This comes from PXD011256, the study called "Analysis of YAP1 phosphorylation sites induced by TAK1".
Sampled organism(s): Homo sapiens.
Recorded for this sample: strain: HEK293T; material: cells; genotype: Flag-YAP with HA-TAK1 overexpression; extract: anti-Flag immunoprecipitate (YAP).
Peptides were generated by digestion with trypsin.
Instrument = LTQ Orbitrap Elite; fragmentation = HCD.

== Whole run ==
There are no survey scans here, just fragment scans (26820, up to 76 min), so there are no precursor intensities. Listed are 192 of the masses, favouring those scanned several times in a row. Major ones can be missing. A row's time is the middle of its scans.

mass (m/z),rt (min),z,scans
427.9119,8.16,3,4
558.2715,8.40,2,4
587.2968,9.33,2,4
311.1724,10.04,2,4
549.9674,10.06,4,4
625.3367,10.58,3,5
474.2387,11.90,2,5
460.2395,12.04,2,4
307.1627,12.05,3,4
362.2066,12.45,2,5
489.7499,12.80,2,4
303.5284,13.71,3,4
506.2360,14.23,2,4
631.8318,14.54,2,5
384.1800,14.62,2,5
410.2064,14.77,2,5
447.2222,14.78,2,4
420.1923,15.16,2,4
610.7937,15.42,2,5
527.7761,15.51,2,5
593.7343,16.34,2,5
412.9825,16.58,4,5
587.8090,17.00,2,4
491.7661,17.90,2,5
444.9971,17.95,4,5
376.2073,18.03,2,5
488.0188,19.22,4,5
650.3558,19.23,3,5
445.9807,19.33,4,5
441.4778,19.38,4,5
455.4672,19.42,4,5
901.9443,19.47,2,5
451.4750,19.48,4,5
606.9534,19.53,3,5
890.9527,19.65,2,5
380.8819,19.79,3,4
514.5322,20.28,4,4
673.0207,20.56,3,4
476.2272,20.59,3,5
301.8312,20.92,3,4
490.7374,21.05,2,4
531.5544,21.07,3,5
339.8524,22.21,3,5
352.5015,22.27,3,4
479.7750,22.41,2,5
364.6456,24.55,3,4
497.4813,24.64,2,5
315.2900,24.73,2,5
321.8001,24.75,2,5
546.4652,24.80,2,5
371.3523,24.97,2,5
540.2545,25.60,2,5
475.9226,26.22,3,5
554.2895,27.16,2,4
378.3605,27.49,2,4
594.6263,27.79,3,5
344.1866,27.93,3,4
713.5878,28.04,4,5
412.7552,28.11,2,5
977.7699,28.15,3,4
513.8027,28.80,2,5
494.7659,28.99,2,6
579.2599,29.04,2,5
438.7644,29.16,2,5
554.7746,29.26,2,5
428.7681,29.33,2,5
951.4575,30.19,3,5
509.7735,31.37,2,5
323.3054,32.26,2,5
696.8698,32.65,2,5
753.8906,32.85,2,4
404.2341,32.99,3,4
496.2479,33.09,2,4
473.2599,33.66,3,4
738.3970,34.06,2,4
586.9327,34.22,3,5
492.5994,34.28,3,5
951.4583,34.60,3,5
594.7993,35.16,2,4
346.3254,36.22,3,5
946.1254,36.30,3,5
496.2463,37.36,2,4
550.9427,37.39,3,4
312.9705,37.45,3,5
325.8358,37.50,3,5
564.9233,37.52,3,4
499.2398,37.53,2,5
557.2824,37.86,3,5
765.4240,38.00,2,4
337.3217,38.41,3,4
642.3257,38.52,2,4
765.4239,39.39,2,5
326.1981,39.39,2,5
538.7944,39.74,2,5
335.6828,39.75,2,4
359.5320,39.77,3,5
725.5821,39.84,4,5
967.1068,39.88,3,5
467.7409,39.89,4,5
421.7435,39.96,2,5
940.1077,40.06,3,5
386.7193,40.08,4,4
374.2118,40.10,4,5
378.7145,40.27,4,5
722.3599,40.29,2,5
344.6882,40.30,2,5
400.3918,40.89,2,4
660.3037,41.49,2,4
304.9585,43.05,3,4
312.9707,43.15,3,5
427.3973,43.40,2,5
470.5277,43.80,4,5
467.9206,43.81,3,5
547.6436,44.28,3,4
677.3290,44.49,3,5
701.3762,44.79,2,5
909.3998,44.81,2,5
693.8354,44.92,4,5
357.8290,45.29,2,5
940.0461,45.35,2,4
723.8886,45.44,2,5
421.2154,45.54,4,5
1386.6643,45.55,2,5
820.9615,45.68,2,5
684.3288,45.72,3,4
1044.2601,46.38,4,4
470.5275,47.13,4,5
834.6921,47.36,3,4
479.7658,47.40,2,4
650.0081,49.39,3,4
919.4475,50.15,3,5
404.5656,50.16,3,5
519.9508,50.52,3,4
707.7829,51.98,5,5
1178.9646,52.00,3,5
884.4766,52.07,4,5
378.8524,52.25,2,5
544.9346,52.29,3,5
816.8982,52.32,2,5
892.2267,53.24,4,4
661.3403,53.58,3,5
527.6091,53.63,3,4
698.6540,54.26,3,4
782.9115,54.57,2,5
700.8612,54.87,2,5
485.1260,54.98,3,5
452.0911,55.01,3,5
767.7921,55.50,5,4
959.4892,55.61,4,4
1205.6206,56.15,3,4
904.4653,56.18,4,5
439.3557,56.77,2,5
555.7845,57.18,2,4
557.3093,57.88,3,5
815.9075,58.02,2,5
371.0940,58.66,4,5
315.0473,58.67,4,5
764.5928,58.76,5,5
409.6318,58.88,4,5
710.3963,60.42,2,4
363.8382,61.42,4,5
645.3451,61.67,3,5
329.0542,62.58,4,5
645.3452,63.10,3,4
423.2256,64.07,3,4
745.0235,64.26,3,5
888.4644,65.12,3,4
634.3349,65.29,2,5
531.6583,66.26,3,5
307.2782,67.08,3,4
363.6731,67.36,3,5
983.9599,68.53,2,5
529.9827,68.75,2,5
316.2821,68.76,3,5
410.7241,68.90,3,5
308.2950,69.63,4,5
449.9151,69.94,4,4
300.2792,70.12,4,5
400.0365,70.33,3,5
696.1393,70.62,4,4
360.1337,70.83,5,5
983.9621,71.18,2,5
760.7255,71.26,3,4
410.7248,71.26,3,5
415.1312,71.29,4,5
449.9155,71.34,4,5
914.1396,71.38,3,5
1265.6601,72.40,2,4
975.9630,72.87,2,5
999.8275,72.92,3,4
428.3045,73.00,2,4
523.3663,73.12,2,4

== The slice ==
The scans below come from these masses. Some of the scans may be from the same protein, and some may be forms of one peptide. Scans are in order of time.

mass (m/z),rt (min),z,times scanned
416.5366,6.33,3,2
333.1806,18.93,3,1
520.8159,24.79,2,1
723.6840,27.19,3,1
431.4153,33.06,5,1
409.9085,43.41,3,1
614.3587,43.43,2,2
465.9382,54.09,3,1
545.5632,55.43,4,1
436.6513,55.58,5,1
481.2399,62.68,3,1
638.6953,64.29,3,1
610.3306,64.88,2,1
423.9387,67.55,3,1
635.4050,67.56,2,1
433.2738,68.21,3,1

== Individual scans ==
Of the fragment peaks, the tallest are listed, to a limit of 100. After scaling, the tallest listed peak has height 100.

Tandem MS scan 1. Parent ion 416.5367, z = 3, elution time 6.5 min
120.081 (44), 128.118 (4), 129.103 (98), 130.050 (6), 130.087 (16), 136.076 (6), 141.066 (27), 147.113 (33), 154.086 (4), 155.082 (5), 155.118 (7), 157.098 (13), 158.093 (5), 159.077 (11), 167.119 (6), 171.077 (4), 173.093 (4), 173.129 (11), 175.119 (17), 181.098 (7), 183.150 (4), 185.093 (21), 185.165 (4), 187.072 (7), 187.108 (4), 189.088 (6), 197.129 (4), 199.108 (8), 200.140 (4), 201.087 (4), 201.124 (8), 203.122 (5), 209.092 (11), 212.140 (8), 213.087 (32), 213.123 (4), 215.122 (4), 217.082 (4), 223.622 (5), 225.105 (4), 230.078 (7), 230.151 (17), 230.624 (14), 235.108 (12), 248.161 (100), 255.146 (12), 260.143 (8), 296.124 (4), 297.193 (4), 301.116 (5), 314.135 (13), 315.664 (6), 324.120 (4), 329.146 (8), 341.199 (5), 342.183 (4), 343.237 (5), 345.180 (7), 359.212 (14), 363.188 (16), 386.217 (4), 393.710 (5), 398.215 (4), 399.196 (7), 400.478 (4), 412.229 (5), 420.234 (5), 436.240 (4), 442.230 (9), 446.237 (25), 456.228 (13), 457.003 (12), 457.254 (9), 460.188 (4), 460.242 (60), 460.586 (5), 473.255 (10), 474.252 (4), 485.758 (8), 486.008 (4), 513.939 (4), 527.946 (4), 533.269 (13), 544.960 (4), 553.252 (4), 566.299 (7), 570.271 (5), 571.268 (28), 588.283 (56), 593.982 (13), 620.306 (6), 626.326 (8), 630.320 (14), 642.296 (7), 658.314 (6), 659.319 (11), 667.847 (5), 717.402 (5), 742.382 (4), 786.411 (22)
Assignments: 147.113 is y1+ +K; 248.161 is y2+ +T; 363.188 is y3+ +D; 460.242 is y4+ +P; 230.624 is y4++; 260.143 is b2+ +KM; 359.212 is b3+ +V; 473.255 is b4+ +N; 588.283 is b5+ +D; 659.319 is b6+ +A; 129.103 is y1-H2O+; 130.087 is y1-NH3+; 230.151 is y2-H2O+; 345.180 is y3-H2O+; 173.093 is y3-H2O++; 442.230 is y4-H2O+; 571.268 is y5-H2O+; 341.199 is b3-H2O+; 342.183 is b3-NH3+; 456.228 is b4-NH3+; 570.271 is b5-H2O+; 642.296 is b6-NH3+; 296.124 is int(PDT-H2O); 301.116 is int(NDA); 314.135 is int(PDT); 329.146 is int(VND); 460.188 is int(MVND)
Peptide matches:
  KMVNDAEPDTK 99%
Protein: ATP-dependent RNA helicase DDX18 (DDX18, Q9NVP1)

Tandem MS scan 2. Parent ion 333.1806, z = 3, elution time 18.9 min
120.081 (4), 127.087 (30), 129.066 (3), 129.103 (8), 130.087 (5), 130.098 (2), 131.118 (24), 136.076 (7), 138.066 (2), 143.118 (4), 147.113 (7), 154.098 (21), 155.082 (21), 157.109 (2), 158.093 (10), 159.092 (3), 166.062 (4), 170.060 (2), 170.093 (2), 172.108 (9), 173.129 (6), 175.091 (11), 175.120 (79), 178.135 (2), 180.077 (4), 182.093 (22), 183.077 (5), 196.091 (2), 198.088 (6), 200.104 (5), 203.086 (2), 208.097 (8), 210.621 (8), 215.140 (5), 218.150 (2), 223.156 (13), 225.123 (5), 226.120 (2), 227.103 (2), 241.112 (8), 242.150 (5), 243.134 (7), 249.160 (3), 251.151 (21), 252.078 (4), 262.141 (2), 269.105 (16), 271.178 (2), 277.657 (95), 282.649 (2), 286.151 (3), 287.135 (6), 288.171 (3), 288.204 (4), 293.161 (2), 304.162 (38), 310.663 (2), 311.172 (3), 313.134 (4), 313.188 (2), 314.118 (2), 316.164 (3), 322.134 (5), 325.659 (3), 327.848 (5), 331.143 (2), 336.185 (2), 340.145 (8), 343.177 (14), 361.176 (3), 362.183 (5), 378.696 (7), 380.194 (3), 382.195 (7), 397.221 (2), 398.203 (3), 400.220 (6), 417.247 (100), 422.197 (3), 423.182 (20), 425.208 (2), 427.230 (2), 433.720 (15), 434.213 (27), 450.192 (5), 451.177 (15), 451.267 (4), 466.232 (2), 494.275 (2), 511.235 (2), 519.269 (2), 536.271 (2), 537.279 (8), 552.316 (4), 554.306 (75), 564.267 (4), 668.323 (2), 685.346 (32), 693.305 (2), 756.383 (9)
Assignments: 175.120 is y1+ +R; 304.162 is y2+ +E; 417.247 is y3+ +L; 554.306 is y4+ +H; 277.657 is y4++; 685.346 is y5+ +M; 343.177 is y5++; 756.383 is y6+ +A; 378.696 is y6++; 242.150 is b2+ +LQ; 313.188 is b3+ +A; 157.109 is y1-H2O+; 158.093 is y1-NH3+; 286.151 is y2-H2O+; 287.135 is y2-NH3+; 400.220 is y3-NH3+; 537.279 is y4-NH3+; 668.323 is y5-NH3+; 433.720 is y7-H2O++; 434.213 is y7-NH3++; 225.123 is b2-NH3+; 564.267 is b5-NH3+; 172.108 is int(QA-CO); 175.091 is int(AM-CO); 200.104 is int(QA); 203.086 is int(AM); 215.140 is int(LE-CO); 223.156 is int(HL-CO); 241.112 is int(MH-CO); 243.134 is int(LE); 251.151 is int(HL); 269.105 is int(MH); 331.143 is int(QAM); 340.145 is int(AMH); 362.183 is int(HLE-H2O); 380.194 is int(HLE); 382.195 is int(MHL); 511.235 is int(MHLE)
Peptide matches:
  LQAMHLER 99%
Protein: RNA cytosine C(5)-methyltransferase NSUN2 (NSUN2, Q08J23)

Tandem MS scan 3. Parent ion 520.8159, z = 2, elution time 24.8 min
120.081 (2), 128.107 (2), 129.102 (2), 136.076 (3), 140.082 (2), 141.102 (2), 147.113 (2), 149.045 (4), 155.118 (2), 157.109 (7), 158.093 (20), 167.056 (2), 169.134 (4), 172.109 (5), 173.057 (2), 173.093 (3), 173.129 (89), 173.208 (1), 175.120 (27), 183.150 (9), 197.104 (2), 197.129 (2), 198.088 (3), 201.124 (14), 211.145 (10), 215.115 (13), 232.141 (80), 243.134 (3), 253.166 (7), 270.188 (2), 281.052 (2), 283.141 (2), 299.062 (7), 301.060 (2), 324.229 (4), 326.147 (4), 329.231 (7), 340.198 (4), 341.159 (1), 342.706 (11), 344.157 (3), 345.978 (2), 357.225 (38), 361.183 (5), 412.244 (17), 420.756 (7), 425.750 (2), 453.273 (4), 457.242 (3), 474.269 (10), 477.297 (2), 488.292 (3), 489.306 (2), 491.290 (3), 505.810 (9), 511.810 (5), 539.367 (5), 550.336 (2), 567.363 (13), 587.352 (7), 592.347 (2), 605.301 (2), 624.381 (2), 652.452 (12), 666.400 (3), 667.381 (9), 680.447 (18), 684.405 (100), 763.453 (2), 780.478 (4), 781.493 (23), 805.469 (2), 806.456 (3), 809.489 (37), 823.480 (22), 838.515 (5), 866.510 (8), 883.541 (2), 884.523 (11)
Assignments: 175.120 is y1+ +R; 232.141 is y2+ +G; 361.183 is y3+ +E; 474.269 is y4+ +L; 587.352 is y5+ +L; 684.405 is y6+ +P; 342.706 is y6++; 420.756 is y7++ +R; 477.297 is y8++ +I; 201.124 is b2+ +SI; 357.225 is b3+ +R; 567.363 is b5+ +PL; 680.447 is b6+ +L; 809.489 is b7+ +E; 866.510 is b8+ +G; 157.109 is y1-H2O+; 158.093 is y1-NH3+; 215.115 is y2-NH3+; 344.157 is y3-NH3+; 457.242 is y4-NH3+; 666.400 is y6-H2O+; 667.381 is y6-NH3+; 823.480 is y7-NH3+; 412.244 is y7-NH3++; 340.198 is b3-NH3+; 550.336 is b5-NH3+; 173.129 is a2+; 329.231 is a3+; 539.367 is a5+; 652.452 is a6+; 781.493 is a7+; 838.515 is a8+; 511.810 is prec-H2O++; 183.150 is int(PL-CO); 211.145 is int(PL); 243.134 is int(LE); 324.229 is int(PLL); 453.273 is int(PLLE)
Peptide matches:
  SIRPLLEGR 99%
Protein: ATP-dependent RNA helicase DDX18 (DDX18, Q9NVP1)

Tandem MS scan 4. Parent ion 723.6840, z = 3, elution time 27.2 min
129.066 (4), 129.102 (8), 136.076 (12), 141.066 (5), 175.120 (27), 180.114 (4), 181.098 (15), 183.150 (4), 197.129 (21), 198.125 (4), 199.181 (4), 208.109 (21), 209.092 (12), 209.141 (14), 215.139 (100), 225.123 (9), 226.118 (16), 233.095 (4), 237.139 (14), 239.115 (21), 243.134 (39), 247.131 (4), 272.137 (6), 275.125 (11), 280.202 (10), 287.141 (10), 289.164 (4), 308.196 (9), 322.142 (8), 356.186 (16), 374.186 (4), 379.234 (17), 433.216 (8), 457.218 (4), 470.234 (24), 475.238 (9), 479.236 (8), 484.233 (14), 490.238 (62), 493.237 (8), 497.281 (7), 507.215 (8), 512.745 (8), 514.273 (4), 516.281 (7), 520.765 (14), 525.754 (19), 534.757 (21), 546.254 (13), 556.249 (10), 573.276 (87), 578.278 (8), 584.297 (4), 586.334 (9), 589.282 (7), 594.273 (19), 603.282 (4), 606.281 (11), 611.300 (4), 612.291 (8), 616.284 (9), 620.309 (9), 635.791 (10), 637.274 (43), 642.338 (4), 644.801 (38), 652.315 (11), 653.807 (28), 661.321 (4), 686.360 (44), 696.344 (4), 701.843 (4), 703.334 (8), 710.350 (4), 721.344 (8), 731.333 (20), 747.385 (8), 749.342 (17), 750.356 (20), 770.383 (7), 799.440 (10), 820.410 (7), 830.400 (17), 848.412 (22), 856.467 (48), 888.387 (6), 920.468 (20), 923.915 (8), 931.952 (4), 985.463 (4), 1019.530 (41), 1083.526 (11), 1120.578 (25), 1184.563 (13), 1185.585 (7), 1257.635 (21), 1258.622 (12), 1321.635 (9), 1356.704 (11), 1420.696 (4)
Assignments: 175.120 is y1+ +R; 289.164 is y2+ +N; 433.216 is y4+ +GS; 490.238 is y5+ +G; 637.274 is y6+ +M(ox); 750.356 is y7+ +I; 920.468 is y9+ +GL; 1083.526 is y10+ +Y; 1184.563 is y11+ +T; 1321.635 is y12+ +H; 661.321 is y12++; 1420.696 is y13+ +V; 243.134 is b2+ +EL; 612.291 is b5+ +MTH; 749.342 is b6+ +H; 848.412 is b7+ +V; 985.463 is b8+ +H; 493.237 is b8++; 653.807 is b11++ +TYG; 710.350 is b12++ +L; 272.137 is y2-NH3+; 208.109 is y4-H2O++; 573.276 is y6-CH4SO+; 686.360 is y7-CH4SO+; 799.440 is y8-CH4SO+; 856.467 is y9-CH4SO+; 1019.530 is y10-CH4SO+; 1120.578 is y11-CH4SO+; 1257.635 is y12-CH4SO+; 652.315 is y12-H2O++; 1356.704 is y13-CH4SO+; 701.843 is y13-H2O++; 770.383 is y14-H2O++; 225.123 is b2-H2O+; 457.218 is b4-H2O+; 594.273 is b5-H2O+; 731.333 is b6-H2O+; 830.400 is b7-H2O+; 484.233 is b8-H2O++; 534.757 is b9-H2O++; 616.284 is b10-H2O++; 644.801 is b11-H2O++; 931.952 is b17-H2O++; 215.139 is a2+; 721.344 is a6+; 820.410 is a7+; 233.095 is int(MT); 239.115 is int(TH); 247.131 is int(HH-CO); 275.125 is int(HH); 322.142 is int(TYG); 507.215 is int(MTHH); 136.076 is imm. Y
Peptide matches:
  ELMTHHVHTYGLIM(ox)GGSNR 99%
Protein: ATP-dependent RNA helicase DDX18 (DDX18, Q9NVP1)

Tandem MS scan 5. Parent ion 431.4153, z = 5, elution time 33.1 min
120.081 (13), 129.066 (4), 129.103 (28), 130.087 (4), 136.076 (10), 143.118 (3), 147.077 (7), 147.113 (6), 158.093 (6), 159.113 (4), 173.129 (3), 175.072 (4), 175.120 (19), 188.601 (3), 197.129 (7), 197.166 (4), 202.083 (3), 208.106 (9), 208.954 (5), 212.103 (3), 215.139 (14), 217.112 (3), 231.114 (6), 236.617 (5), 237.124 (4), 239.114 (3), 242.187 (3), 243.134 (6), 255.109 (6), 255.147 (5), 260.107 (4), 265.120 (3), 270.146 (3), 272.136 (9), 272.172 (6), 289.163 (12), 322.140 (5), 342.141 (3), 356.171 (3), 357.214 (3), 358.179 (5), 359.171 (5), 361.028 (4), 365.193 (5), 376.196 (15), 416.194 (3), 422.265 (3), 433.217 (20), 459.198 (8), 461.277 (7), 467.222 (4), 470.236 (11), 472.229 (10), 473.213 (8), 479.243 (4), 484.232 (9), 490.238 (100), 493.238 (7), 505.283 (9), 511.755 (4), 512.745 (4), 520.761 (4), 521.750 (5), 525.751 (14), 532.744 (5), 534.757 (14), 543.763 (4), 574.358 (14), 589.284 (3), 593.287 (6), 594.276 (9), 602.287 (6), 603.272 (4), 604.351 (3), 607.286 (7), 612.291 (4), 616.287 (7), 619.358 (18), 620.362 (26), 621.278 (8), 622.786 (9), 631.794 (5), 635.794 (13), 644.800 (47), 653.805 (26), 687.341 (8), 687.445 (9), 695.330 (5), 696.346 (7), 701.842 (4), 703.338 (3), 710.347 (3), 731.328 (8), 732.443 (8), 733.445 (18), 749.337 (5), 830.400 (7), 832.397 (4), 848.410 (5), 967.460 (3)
Against scan 4, this peptide measures about 15.99 Da lighter. Shared peaks include scan 4's b7+, b8++, b11++, b12++, y1+, y2+, y4+ and y5+. Moved by the same mass: that scan's y6+ to 621.278.
Assignments: 175.120 is y1+ +R; 289.163 is y2+ +N; 376.196 is y3+ +S; 188.601 is y3++; 433.217 is y4+ +G; 217.112 is y4++; 490.238 is y5+ +G; 621.278 is y6+ +M; 243.134 is b2+ +EL; 749.337 is b6+; 848.410 is b7+ +V; 493.238 is b8++ +H; 543.763 is b9++ +T; 653.805 is b11++ +YG; 710.347 is b12++ +L; 593.287 is b16+++; 158.093 is y1-NH3+; 272.136 is y2-NH3+; 359.171 is y3-NH3+; 416.194 is y4-NH3+; 208.106 is y4-H2O++; 472.229 is y5-H2O+; 473.213 is y5-NH3+; 236.617 is y5-H2O++; 603.272 is y6-H2O+; 594.276 is b5-H2O+; 731.328 is b6-H2O+; 830.400 is b7-H2O+; 967.460 is b8-H2O+; 484.232 is b8-H2O++; 534.757 is b9-H2O++; 616.287 is b10-H2O++; 644.800 is b11-H2O++; 215.139 is a2+; 202.083 is int(SN); 237.124 is int(TY-CO); 239.114 is int(TH); 265.120 is int(TY); 322.140 is int(TYG); 459.198 is int(HTYG); 136.076 is imm. Y
Peptide matches:
  ELMTHHVHTYGLIMGGSNR 99%
Protein: ATP-dependent RNA helicase DDX18 (DDX18, Q9NVP1)

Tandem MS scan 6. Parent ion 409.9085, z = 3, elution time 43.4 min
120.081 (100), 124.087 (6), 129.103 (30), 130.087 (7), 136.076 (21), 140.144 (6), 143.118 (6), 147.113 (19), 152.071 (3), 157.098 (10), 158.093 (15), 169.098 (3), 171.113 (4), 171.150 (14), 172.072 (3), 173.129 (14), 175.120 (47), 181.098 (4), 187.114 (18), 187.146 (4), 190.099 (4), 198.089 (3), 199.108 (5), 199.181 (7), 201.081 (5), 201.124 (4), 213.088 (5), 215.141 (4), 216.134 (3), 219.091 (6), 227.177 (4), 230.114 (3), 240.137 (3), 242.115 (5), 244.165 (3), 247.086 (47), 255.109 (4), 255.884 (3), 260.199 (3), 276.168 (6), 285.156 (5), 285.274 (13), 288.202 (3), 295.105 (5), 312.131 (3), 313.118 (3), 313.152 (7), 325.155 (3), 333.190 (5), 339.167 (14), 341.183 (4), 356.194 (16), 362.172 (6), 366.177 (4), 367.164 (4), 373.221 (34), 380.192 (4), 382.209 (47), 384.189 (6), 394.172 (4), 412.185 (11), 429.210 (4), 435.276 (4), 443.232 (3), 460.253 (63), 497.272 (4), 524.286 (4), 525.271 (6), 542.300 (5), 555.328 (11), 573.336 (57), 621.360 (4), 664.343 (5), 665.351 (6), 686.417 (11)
Assignments: 175.120 is y1+ +R; 276.168 is y2+ +T; 373.221 is y3+ +P; 187.114 is y3++; 460.253 is y4+ +S; 573.336 is y5+ +L; 686.417 is y6+ +I; 172.072 is b2+ +NG; 429.210 is b5+ +TGV; 542.300 is b6+ +L; 158.093 is y1-NH3+; 356.194 is y3-NH3+; 443.232 is y4-NH3+; 555.328 is y5-H2O+; 255.109 is b3-H2O+; 312.131 is b4-H2O+; 313.118 is b4-NH3+; 412.185 is b5-NH3+; 524.286 is b6-H2O+; 525.271 is b6-NH3+
Peptide matches:
  NGTGVLILSPTR 99%
Protein: ATP-dependent RNA helicase DDX18 (DDX18, Q9NVP1)

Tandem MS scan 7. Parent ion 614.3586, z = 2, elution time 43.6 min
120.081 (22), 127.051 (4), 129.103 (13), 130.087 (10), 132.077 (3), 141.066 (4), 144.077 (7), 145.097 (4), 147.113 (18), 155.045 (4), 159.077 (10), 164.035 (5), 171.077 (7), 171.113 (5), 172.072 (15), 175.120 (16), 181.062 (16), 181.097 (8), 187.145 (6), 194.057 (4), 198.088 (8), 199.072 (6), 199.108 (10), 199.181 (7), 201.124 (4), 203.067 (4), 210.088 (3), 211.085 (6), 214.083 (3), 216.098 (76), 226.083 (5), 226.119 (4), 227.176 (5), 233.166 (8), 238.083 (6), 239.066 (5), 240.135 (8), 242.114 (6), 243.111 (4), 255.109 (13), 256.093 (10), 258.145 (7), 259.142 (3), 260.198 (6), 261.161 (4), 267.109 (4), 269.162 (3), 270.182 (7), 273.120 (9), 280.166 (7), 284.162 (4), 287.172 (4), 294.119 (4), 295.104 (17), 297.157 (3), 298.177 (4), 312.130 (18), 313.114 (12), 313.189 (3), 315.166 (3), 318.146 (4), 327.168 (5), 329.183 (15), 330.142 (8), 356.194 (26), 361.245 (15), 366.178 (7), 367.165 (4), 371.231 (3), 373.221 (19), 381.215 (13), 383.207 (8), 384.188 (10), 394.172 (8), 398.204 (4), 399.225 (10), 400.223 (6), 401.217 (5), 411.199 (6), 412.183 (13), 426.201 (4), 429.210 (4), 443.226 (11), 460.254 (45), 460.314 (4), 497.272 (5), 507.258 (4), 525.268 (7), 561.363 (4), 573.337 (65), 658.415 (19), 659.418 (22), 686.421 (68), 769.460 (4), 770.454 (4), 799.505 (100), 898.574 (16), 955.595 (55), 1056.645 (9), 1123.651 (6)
Same neutral mass as scan 6, in a different charge state and at about the same time. Recurring here: scan 6's b2+, b5+, y1+, y3+, y4+, y5+ and y6+.
Assignments: 175.120 is y1+ +R; 373.221 is y3+ +PT; 460.254 is y4+ +S; 573.337 is y5+ +L; 686.421 is y6+ +I; 799.505 is y7+ +L; 898.574 is y8+ +V; 955.595 is y9+ +G; 1056.645 is y10+ +T; 172.072 is b2+ +NG; 273.120 is b3+ +T; 330.142 is b4+ +G; 429.210 is b5+ +V; 259.142 is y2-NH3+; 356.194 is y3-NH3+; 443.226 is y4-NH3+; 155.045 is b2-NH3+; 255.109 is b3-H2O+; 256.093 is b3-NH3+; 312.130 is b4-H2O+; 313.114 is b4-NH3+; 411.199 is b5-H2O+; 412.183 is b5-NH3+; 525.268 is b6-NH3+; 144.077 is a2+; 401.217 is a5+; 141.066 is int(GT-H2O); 159.077 is int(GT); 171.113 is int(PT-CO); 181.097 is int(PT-H2O); 199.108 is int(PT); 199.181 is int(LI-CO); 201.124 is int(LS); 227.176 is int(LI); 240.135 is int(TGV-H2O); 258.145 is int(TGV); 270.182 is int(GVL); 280.166 is int(LSP-H2O); 298.177 is int(LSP); 315.166 is int(GTGV); 371.231 is int(TGVL); 399.225 is int(LSPT)
Peptide matches:
  NGTGVLILSPTR 99%
Protein: ATP-dependent RNA helicase DDX18 (DDX18, Q9NVP1)
Likely also present: SQIFSTASDNQPTVTIK [z=3] - 147.113 is y1+; 216.098 is b2+; 260.198 is y2+; 329.183 is b3+; 361.245 is y3+; 460.314 is y4+; 561.363 is y5+; 658.415 is y6+

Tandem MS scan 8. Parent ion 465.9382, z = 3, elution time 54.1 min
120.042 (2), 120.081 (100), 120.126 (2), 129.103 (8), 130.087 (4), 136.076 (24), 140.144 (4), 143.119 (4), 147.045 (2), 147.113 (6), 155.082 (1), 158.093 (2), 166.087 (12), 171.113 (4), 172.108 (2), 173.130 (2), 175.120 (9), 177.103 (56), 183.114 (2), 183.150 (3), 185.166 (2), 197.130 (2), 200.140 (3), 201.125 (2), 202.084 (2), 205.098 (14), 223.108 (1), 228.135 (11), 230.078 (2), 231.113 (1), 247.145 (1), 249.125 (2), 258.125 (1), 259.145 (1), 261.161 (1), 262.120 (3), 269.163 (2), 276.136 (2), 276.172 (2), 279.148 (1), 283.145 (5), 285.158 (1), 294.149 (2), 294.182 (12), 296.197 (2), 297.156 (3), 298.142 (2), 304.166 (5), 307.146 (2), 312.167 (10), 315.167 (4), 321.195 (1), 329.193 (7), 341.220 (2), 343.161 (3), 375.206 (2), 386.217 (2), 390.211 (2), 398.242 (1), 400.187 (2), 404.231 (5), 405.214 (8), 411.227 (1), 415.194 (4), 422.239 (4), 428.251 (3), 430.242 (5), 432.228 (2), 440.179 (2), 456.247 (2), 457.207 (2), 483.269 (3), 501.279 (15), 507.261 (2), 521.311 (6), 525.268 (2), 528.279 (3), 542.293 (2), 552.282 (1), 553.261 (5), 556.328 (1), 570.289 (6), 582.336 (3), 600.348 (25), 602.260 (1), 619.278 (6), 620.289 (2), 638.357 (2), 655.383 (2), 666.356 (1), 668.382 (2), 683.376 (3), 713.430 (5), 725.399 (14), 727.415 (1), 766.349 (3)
Assignments: 175.120 is y1+ +R; 329.193 is y3+ +PG; 430.242 is y4+ +T; 501.279 is y5+ +A; 600.348 is y6+ +V; 713.430 is y7+ +I; 171.113 is b2+ +LG; 343.161 is b4+ +N(deam)G; 456.247 is b5+ +I; 570.289 is b6+ +N; 683.376 is b7+ +I; 158.093 is y1-NH3+; 312.167 is y3-NH3+; 483.269 is y5-H2O+; 582.336 is y6-H2O+; 552.282 is b6-H2O+; 553.261 is b6-NH3+; 143.119 is a2+; 315.167 is a4+; 428.251 is a5+; 542.293 is a6+; 655.383 is a7+; 230.078 is int(GN(deam)G); 285.158 is int(GIN); 341.220 is int(INI); 398.242 is int(GINI)
Peptide matches:
  LGN(deam)GINIIVATPGR 80%
Protein: ATP-dependent RNA helicase DDX18 (DDX18, Q9NVP1), if the peptide is right

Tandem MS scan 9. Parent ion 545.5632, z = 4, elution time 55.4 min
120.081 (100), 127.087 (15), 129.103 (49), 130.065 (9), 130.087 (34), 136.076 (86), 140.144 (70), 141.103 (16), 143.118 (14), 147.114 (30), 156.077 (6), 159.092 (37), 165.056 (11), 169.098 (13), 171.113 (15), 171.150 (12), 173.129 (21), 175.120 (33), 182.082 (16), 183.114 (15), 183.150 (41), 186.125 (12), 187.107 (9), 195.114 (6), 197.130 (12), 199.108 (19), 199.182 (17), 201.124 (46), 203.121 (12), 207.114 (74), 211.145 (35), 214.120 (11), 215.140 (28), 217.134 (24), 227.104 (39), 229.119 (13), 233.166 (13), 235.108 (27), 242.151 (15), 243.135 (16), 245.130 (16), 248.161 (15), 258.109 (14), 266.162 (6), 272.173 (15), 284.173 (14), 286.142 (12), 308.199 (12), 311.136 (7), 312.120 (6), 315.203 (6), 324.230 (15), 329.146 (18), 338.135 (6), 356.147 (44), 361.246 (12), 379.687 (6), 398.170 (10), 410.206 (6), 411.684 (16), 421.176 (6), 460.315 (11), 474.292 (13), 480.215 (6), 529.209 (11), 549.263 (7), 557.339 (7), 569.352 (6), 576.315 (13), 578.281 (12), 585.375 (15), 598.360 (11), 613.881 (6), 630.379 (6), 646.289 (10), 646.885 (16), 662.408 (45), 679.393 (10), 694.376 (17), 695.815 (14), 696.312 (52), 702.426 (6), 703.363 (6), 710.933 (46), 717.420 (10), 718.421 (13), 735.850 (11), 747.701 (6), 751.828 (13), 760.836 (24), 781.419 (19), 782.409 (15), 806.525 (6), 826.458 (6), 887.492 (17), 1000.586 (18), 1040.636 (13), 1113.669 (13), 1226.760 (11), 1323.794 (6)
Assignments: 147.114 is y1+ +K; 284.173 is y2+ +H; 1000.586 is y8+; 1113.669 is y9+ +L; 557.339 is y9++; 1226.760 is y10+ +L; 613.881 is y10++; 662.408 is y11++ +P; 710.933 is y12++ +P; 474.292 is y12+++; 258.109 is b2+ +QE; 329.146 is b3+ +A; 646.289 is b6+ +VSM; 129.103 is y1-H2O+; 130.087 is y1-NH3+; 266.162 is y2-H2O+; 702.426 is y12-NH3++; 311.136 is b3-H2O+; 312.120 is b3-NH3+; 410.206 is b4-H2O+
Peptide matches:
  QEAVSMIPPLLLNVRPHHK 99%
Protein: RNA cytosine C(5)-methyltransferase NSUN2 (NSUN2, Q08J23)

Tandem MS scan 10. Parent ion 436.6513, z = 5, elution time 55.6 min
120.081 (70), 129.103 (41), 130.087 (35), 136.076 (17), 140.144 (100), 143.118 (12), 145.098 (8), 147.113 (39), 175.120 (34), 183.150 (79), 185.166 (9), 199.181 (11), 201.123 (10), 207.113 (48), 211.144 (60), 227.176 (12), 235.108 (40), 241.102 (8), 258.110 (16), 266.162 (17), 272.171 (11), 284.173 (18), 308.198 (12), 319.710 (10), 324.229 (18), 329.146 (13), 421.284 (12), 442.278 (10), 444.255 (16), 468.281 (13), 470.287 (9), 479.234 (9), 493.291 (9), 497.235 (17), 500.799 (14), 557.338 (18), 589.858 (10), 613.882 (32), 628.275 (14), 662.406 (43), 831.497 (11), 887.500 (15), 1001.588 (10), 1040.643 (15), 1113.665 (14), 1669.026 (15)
The same neutral mass as scan 9, at another charge and at about the same time. Shared peaks include scan 9's b2+, b3+, y1+, y2+, y9+, y9++, y10++ and y11++.
Assignments: 147.113 is y1+ +K; 284.173 is y2+ +H; 887.500 is y7+; 444.255 is y7++; 500.799 is y8++ +L; 1113.665 is y9+ +L; 557.338 is y9++; 613.882 is y10++ +L; 662.406 is y11++ +P; 258.110 is b2+ +QE; 329.146 is b3+ +A; 129.103 is y1-H2O+; 130.087 is y1-NH3+; 266.162 is y2-H2O+; 497.235 is b5-H2O+; 628.275 is b6-H2O+; 308.198 is int(IPP); 324.229 is int(PLL); 421.284 is int(IPPL)
Peptide matches:
  QEAVSMIPPLLLNVRPHHK 99%
Protein: RNA cytosine C(5)-methyltransferase NSUN2 (NSUN2, Q08J23)

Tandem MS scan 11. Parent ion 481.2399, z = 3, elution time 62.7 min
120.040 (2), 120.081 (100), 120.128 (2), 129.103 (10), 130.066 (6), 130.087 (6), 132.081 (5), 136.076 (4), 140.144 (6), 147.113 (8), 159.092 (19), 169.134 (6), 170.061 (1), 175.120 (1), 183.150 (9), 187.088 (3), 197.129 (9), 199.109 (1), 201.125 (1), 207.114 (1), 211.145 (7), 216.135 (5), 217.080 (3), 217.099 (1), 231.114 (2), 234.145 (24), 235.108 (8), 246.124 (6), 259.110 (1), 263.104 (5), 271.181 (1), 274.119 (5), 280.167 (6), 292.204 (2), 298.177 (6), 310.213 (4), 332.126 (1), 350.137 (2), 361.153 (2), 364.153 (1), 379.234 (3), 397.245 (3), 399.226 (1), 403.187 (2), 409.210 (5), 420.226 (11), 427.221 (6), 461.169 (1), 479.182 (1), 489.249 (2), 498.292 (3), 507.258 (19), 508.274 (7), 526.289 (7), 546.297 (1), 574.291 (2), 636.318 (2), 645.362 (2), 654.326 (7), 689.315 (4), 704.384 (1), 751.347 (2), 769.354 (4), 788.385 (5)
Assignments: 147.113 is y1+ +K; 234.145 is y2+ +S; 420.226 is y3+ +W; 507.258 is y4+ +S; 654.326 is y5+ +F; 769.354 is y6+ +D; 197.129 is b2+ +VP; 310.213 is b3+ +L; 397.245 is b4+ +S; 526.289 is b5+ +E; 788.385 is b7+ +FD; 129.103 is y1-H2O+; 130.087 is y1-NH3+; 216.135 is y2-H2O+; 489.249 is y4-H2O+; 636.318 is y5-H2O+; 751.347 is y6-H2O+; 292.204 is b3-H2O+; 379.234 is b4-H2O+; 508.274 is b5-H2O+; 169.134 is a2+; 498.292 is a5+; 183.150 is int(PL-CO); 201.125 is int(LS); 207.114 is int(FS-CO); 211.145 is int(PL); 217.080 is int(SE); 217.099 is int(FS-H2O); 235.108 is int(FS); 246.124 is int(SW-CO); 263.104 is int(FD); 274.119 is int(SW); 280.167 is int(PLS-H2O); 298.177 is int(PLS); 332.126 is int(DFS-H2O); 350.137 is int(DFS); 361.153 is int(SWS); 364.153 is int(SEF); 427.221 is int(PLSE); 479.182 is int(SEFD); 574.291 is int(PLSEF); 689.315 is int(PLSEFD); 120.081 is imm. F; 159.092 is imm. W
Peptide matches:
  VPLSEFDFSWSK 99%
Protein: ATP-dependent RNA helicase DDX18 (DDX18, Q9NVP1)

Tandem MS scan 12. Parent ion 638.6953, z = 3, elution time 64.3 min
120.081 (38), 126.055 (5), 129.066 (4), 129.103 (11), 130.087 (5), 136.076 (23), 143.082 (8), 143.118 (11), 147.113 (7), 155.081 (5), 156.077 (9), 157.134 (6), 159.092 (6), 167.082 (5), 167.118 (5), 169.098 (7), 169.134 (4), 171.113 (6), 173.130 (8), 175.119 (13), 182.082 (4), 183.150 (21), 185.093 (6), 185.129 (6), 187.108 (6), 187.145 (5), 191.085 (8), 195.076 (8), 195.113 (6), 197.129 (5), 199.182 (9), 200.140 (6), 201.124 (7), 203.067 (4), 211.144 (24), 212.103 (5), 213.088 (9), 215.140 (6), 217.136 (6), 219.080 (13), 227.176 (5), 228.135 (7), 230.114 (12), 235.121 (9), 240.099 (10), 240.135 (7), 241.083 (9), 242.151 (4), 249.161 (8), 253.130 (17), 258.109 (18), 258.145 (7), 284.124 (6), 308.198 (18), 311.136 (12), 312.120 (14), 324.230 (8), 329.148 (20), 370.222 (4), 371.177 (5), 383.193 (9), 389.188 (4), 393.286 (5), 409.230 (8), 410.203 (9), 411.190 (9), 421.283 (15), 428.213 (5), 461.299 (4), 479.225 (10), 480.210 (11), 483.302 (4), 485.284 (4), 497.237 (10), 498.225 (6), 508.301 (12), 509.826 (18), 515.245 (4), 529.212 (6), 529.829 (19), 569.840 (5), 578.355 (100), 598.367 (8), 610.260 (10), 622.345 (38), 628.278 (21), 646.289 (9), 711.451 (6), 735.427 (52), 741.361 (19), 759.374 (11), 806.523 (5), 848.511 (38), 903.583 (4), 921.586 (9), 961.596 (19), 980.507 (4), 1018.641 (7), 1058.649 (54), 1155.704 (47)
Compared with scan 10, this peptide measures about 265.16 Da lighter. Recurring here: that scan's b2+ and b3+. Shifted by that mass, divided by the ion's charge: scan 10's y7+ to 622.345 (y5+ here), y9+ to 848.511 (y7+ here), y11++ to 529.829 (y9++ here).
Assignments: 156.077 is y1+ +H; 253.130 is y2+ +P; 409.230 is y3+ +R; 508.301 is y4+ +V; 622.345 is y5+ +N; 735.427 is y6+ +L; 848.511 is y7+ +L; 961.596 is y8+ +L; 1058.649 is y9+ +P; 529.829 is y9++; 1155.704 is y10+ +P; 578.355 is y10++; 258.109 is b2+ +QE; 329.148 is b3+ +A; 428.213 is b4+ +V; 515.245 is b5+ +S; 646.289 is b6+ +M; 759.374 is b7+ +I; 235.121 is y2-H2O+; 569.840 is y10-NH3++; 240.099 is b2-H2O+; 241.083 is b2-NH3+; 311.136 is b3-H2O+; 312.120 is b3-NH3+; 410.203 is b4-H2O+; 411.190 is b4-NH3+; 497.237 is b5-H2O+; 498.225 is b5-NH3+; 628.278 is b6-H2O+; 741.361 is b7-H2O+; 230.114 is a2+; 143.118 is int(AV-CO); 167.118 is int(PP-CO); 169.098 is int(VS-H2O); 171.113 is int(AV); 183.150 is int(IP-CO); 187.108 is int(VS); 191.085 is int(SM-CO); 195.113 is int(PP); 199.182 is int(LL-CO); 200.140 is int(LN-CO); 211.144 is int(IP); 219.080 is int(SM); 227.176 is int(LL); 228.135 is int(LN); 240.135 is int(AVS-H2O); 258.145 is int(AVS); 308.198 is int(IPP); 324.230 is int(PLL); 370.222 is int(NVR); 389.188 is int(AVSM); 421.283 is int(IPPL); 483.302 is int(LNVR)
Peptide matches:
  QEAVSMIPPLLLNVRPH 99%
Protein: RNA cytosine C(5)-methyltransferase NSUN2 (NSUN2, Q08J23)

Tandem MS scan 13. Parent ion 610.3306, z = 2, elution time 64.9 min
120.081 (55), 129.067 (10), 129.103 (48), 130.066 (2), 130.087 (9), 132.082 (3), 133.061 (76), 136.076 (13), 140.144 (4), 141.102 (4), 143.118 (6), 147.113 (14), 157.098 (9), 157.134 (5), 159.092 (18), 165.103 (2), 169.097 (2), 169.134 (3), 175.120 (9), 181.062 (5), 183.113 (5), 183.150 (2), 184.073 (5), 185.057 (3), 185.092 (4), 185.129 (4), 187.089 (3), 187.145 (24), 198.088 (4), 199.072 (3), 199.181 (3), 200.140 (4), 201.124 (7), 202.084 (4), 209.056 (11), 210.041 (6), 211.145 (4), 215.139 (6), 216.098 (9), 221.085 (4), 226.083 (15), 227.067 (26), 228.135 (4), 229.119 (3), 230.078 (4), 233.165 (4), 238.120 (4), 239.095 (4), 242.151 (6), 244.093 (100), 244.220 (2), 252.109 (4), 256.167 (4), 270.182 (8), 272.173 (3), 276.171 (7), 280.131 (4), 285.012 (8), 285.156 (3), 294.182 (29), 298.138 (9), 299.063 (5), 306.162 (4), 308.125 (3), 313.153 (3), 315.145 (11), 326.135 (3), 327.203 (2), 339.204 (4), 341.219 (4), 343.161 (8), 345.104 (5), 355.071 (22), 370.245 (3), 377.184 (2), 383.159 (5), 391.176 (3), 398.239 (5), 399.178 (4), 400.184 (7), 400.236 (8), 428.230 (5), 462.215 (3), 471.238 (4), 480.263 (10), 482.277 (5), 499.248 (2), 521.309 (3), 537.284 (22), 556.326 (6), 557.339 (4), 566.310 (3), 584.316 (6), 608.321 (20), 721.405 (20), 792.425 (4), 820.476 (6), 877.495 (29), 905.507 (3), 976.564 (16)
Assignments: 147.113 is y1+ +K; 294.182 is y2+ +F; 480.263 is y3+ +W; 537.284 is y4+ +G; 608.321 is y5+ +A; 721.405 is y6+ +L; 820.476 is y7+ +V; 877.495 is y8+ +G; 976.564 is y9+ +V; 244.093 is b2+ +DQ; 343.161 is b3+ +V; 400.184 is b4+ +G; 499.248 is b5+ +V; 129.103 is y1-H2O+; 130.087 is y1-NH3+; 276.171 is y2-H2O+; 226.083 is b2-H2O+; 227.067 is b2-NH3+; 326.135 is b3-NH3+; 383.159 is b4-NH3+; 216.098 is a2+; 129.067 is int(AG); 157.098 is int(VG); 157.134 is int(LA-CO); 185.129 is int(LA); 200.140 is int(QV-CO); 228.135 is int(QV); 242.151 is int(LAG); 256.167 is int(VGV); 270.182 is int(GVL); 285.156 is int(QVG); 315.145 is int(AGW); 341.219 is int(GVLA); 391.176 is int(GWF); 428.230 is int(LAGW); 462.215 is int(AGWF); 120.081 is imm. F; 159.092 is imm. W
Peptide matches:
  DQVGVLAGWFK 99%
Protein: Protein Smaug homolog 1 (SAMD4A, Q9UPU9)

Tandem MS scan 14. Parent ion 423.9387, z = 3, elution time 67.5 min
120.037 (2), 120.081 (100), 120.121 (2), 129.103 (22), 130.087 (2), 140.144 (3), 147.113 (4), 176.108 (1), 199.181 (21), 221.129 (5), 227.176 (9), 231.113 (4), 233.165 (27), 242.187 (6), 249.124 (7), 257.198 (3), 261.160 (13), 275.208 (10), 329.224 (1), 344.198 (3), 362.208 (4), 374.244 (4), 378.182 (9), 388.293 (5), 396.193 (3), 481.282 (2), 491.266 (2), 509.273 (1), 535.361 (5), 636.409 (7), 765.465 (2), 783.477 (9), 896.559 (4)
Assignments: 147.113 is y1+ +K; 275.208 is y2+ +K; 388.293 is y3+ +L; 535.361 is y4+ +F; 636.409 is y5+ +T; 783.477 is y6+ +F; 896.559 is y7+ +L; 261.160 is b2+ +FL; 374.244 is b3+ +L; 129.103 is y1-H2O+; 130.087 is y1-NH3+; 257.198 is y2-H2O+; 765.465 is y6-H2O+; 233.165 is a2+; 199.181 is int(LL-CO); 221.129 is int(FT-CO); 227.176 is int(LL); 231.113 is int(FT-H2O); 242.187 is int(LK); 249.124 is int(FT); 344.198 is int(LFT-H2O); 362.208 is int(LFT); 378.182 is int(FTF-H2O); 396.193 is int(FTF); 509.273 is int(LFTF); 120.081 is imm. F
Peptide matches:
  FLLLFTFLKK 99%
Protein: ATP-dependent RNA helicase DDX18 (DDX18, Q9NVP1)

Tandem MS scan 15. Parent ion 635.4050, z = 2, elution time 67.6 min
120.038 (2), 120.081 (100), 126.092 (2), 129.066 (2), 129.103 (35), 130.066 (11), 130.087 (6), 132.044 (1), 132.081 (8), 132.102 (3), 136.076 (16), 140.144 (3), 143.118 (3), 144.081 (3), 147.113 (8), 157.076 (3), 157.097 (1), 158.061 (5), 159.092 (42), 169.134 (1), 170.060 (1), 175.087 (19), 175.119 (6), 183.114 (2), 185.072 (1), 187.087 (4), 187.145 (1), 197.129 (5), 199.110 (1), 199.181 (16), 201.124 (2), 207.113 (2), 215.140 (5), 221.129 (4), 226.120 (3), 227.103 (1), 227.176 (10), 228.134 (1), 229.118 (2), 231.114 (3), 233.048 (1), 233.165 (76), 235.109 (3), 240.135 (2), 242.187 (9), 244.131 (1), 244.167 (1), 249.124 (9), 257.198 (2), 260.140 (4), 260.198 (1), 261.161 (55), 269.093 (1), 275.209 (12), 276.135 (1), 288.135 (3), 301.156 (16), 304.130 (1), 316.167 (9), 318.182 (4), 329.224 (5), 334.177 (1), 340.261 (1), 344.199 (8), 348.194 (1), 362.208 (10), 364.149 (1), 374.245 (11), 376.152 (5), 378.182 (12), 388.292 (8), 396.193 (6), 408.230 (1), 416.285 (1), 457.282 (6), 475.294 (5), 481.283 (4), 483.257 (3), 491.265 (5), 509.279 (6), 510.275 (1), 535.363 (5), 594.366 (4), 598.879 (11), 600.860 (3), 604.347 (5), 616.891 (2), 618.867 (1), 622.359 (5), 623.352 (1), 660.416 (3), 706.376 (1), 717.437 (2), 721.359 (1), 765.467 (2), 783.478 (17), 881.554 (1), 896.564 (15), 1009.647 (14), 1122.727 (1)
The same neutral mass as scan 14, in a different charge state and at about the same time. Shared peaks include that scan's b2+, b3+, y1+, y2+, y3+, y4+, y6+ and y7+.
Assignments: 147.113 is y1+ +K; 275.209 is y2+ +K; 388.292 is y3+ +L; 535.363 is y4+ +F; 783.478 is y6+ +FT; 896.564 is y7+ +L; 1009.647 is y8+ +L; 1122.727 is y9+ +L; 261.161 is b2+ +FL; 374.245 is b3+ +L; 129.103 is y1-H2O+; 130.087 is y1-NH3+; 257.198 is y2-H2O+; 765.467 is y6-H2O+; 717.437 is b6-H2O+; 233.165 is a2+; 199.181 is int(LL-CO); 221.129 is int(FT-CO); 227.176 is int(LL); 231.114 is int(FT-H2O); 242.187 is int(LK); 249.124 is int(FT); 340.261 is int(LLL); 344.199 is int(LFT-H2O); 362.208 is int(LFT); 378.182 is int(FTF-H2O); 396.193 is int(FTF); 475.294 is int(LLFT); 509.279 is int(LFTF); 120.081 is imm. F
Peptide matches:
  FLLLFTFLKK 99%
Protein: ATP-dependent RNA helicase DDX18 (DDX18, Q9NVP1)

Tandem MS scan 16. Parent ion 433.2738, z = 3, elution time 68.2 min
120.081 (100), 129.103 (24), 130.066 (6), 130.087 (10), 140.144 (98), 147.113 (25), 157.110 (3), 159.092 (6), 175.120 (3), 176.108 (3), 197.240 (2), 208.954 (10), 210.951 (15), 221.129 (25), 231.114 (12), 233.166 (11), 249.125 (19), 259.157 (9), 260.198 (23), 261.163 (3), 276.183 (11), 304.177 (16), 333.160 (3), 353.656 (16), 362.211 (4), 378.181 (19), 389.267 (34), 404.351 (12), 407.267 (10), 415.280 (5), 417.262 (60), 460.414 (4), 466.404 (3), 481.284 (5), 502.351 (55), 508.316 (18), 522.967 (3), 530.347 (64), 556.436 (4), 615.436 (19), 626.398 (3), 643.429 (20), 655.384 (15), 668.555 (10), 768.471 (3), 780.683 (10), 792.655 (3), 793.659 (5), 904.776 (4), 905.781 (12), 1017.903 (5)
Assignments: 147.113 is y1+ +K; 260.198 is y2+ +L; 407.267 is y3+ +F; 508.316 is y4+ +T; 655.384 is y5+ +F; 768.471 is y6+ +L; 304.177 is b2+ +RF; 417.262 is b3+ +L; 530.347 is b4+ +L; 643.429 is b5+ +L; 129.103 is y1-H2O+; 130.087 is y1-NH3+; 626.398 is b5-NH3+; 276.183 is a2+; 389.267 is a3+; 502.351 is a4+; 615.436 is a5+; 221.129 is int(FT-CO); 231.114 is int(FT-H2O); 233.166 is int(FL-CO); 249.125 is int(FT); 261.163 is int(FL); 362.211 is int(LFT); 120.081 is imm. F
Peptide matches:
  RFLLLFTFLK 99%
Protein: ATP-dependent RNA helicase DDX18 (DDX18, Q9NVP1)

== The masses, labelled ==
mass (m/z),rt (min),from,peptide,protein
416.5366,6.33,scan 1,KMVNDAEPDTK,DDX18
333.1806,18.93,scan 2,LQAMHLER,NSUN2
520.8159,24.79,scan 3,SIRPLLEGR,DDX18
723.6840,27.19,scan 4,ELMTHHVHTYGLIM(ox)GGSNR,DDX18
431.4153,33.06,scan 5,ELMTHHVHTYGLIMGGSNR,DDX18
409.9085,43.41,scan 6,NGTGVLILSPTR,DDX18
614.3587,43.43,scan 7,NGTGVLILSPTR,DDX18
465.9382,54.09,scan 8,LGN(deam)GINIIVATPGR (uncertain),"DDX18, if the peptide is right"
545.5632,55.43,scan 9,QEAVSMIPPLLLNVRPHHK,NSUN2
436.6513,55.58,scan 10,QEAVSMIPPLLLNVRPHHK,NSUN2
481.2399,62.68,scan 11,VPLSEFDFSWSK,DDX18
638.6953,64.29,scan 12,QEAVSMIPPLLLNVRPH,NSUN2
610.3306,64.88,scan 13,DQVGVLAGWFK,SAMD4A
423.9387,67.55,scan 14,FLLLFTFLKK,DDX18
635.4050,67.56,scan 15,FLLLFTFLKK,DDX18
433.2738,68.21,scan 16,RFLLLFTFLK,DDX18

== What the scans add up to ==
- Scans 1, 3, 4, 5, 6, 7, 11, 14, 15 and 16: 7 peptides of ATP-dependent RNA helicase DDX18 (DDX18, Q9NVP1). These scans cover residues 116-126, 209-217, 250-261, 273-291, 412-422 and 546-557 of its 670 residues. Scan 8 may belong here too.
- Scans 2, 9, 10 and 12: 3 peptides of RNA cytosine C(5)-methyltransferase NSUN2 (NSUN2, Q08J23). These scans cover residues 161-179 and 401-408 of its 767 residues.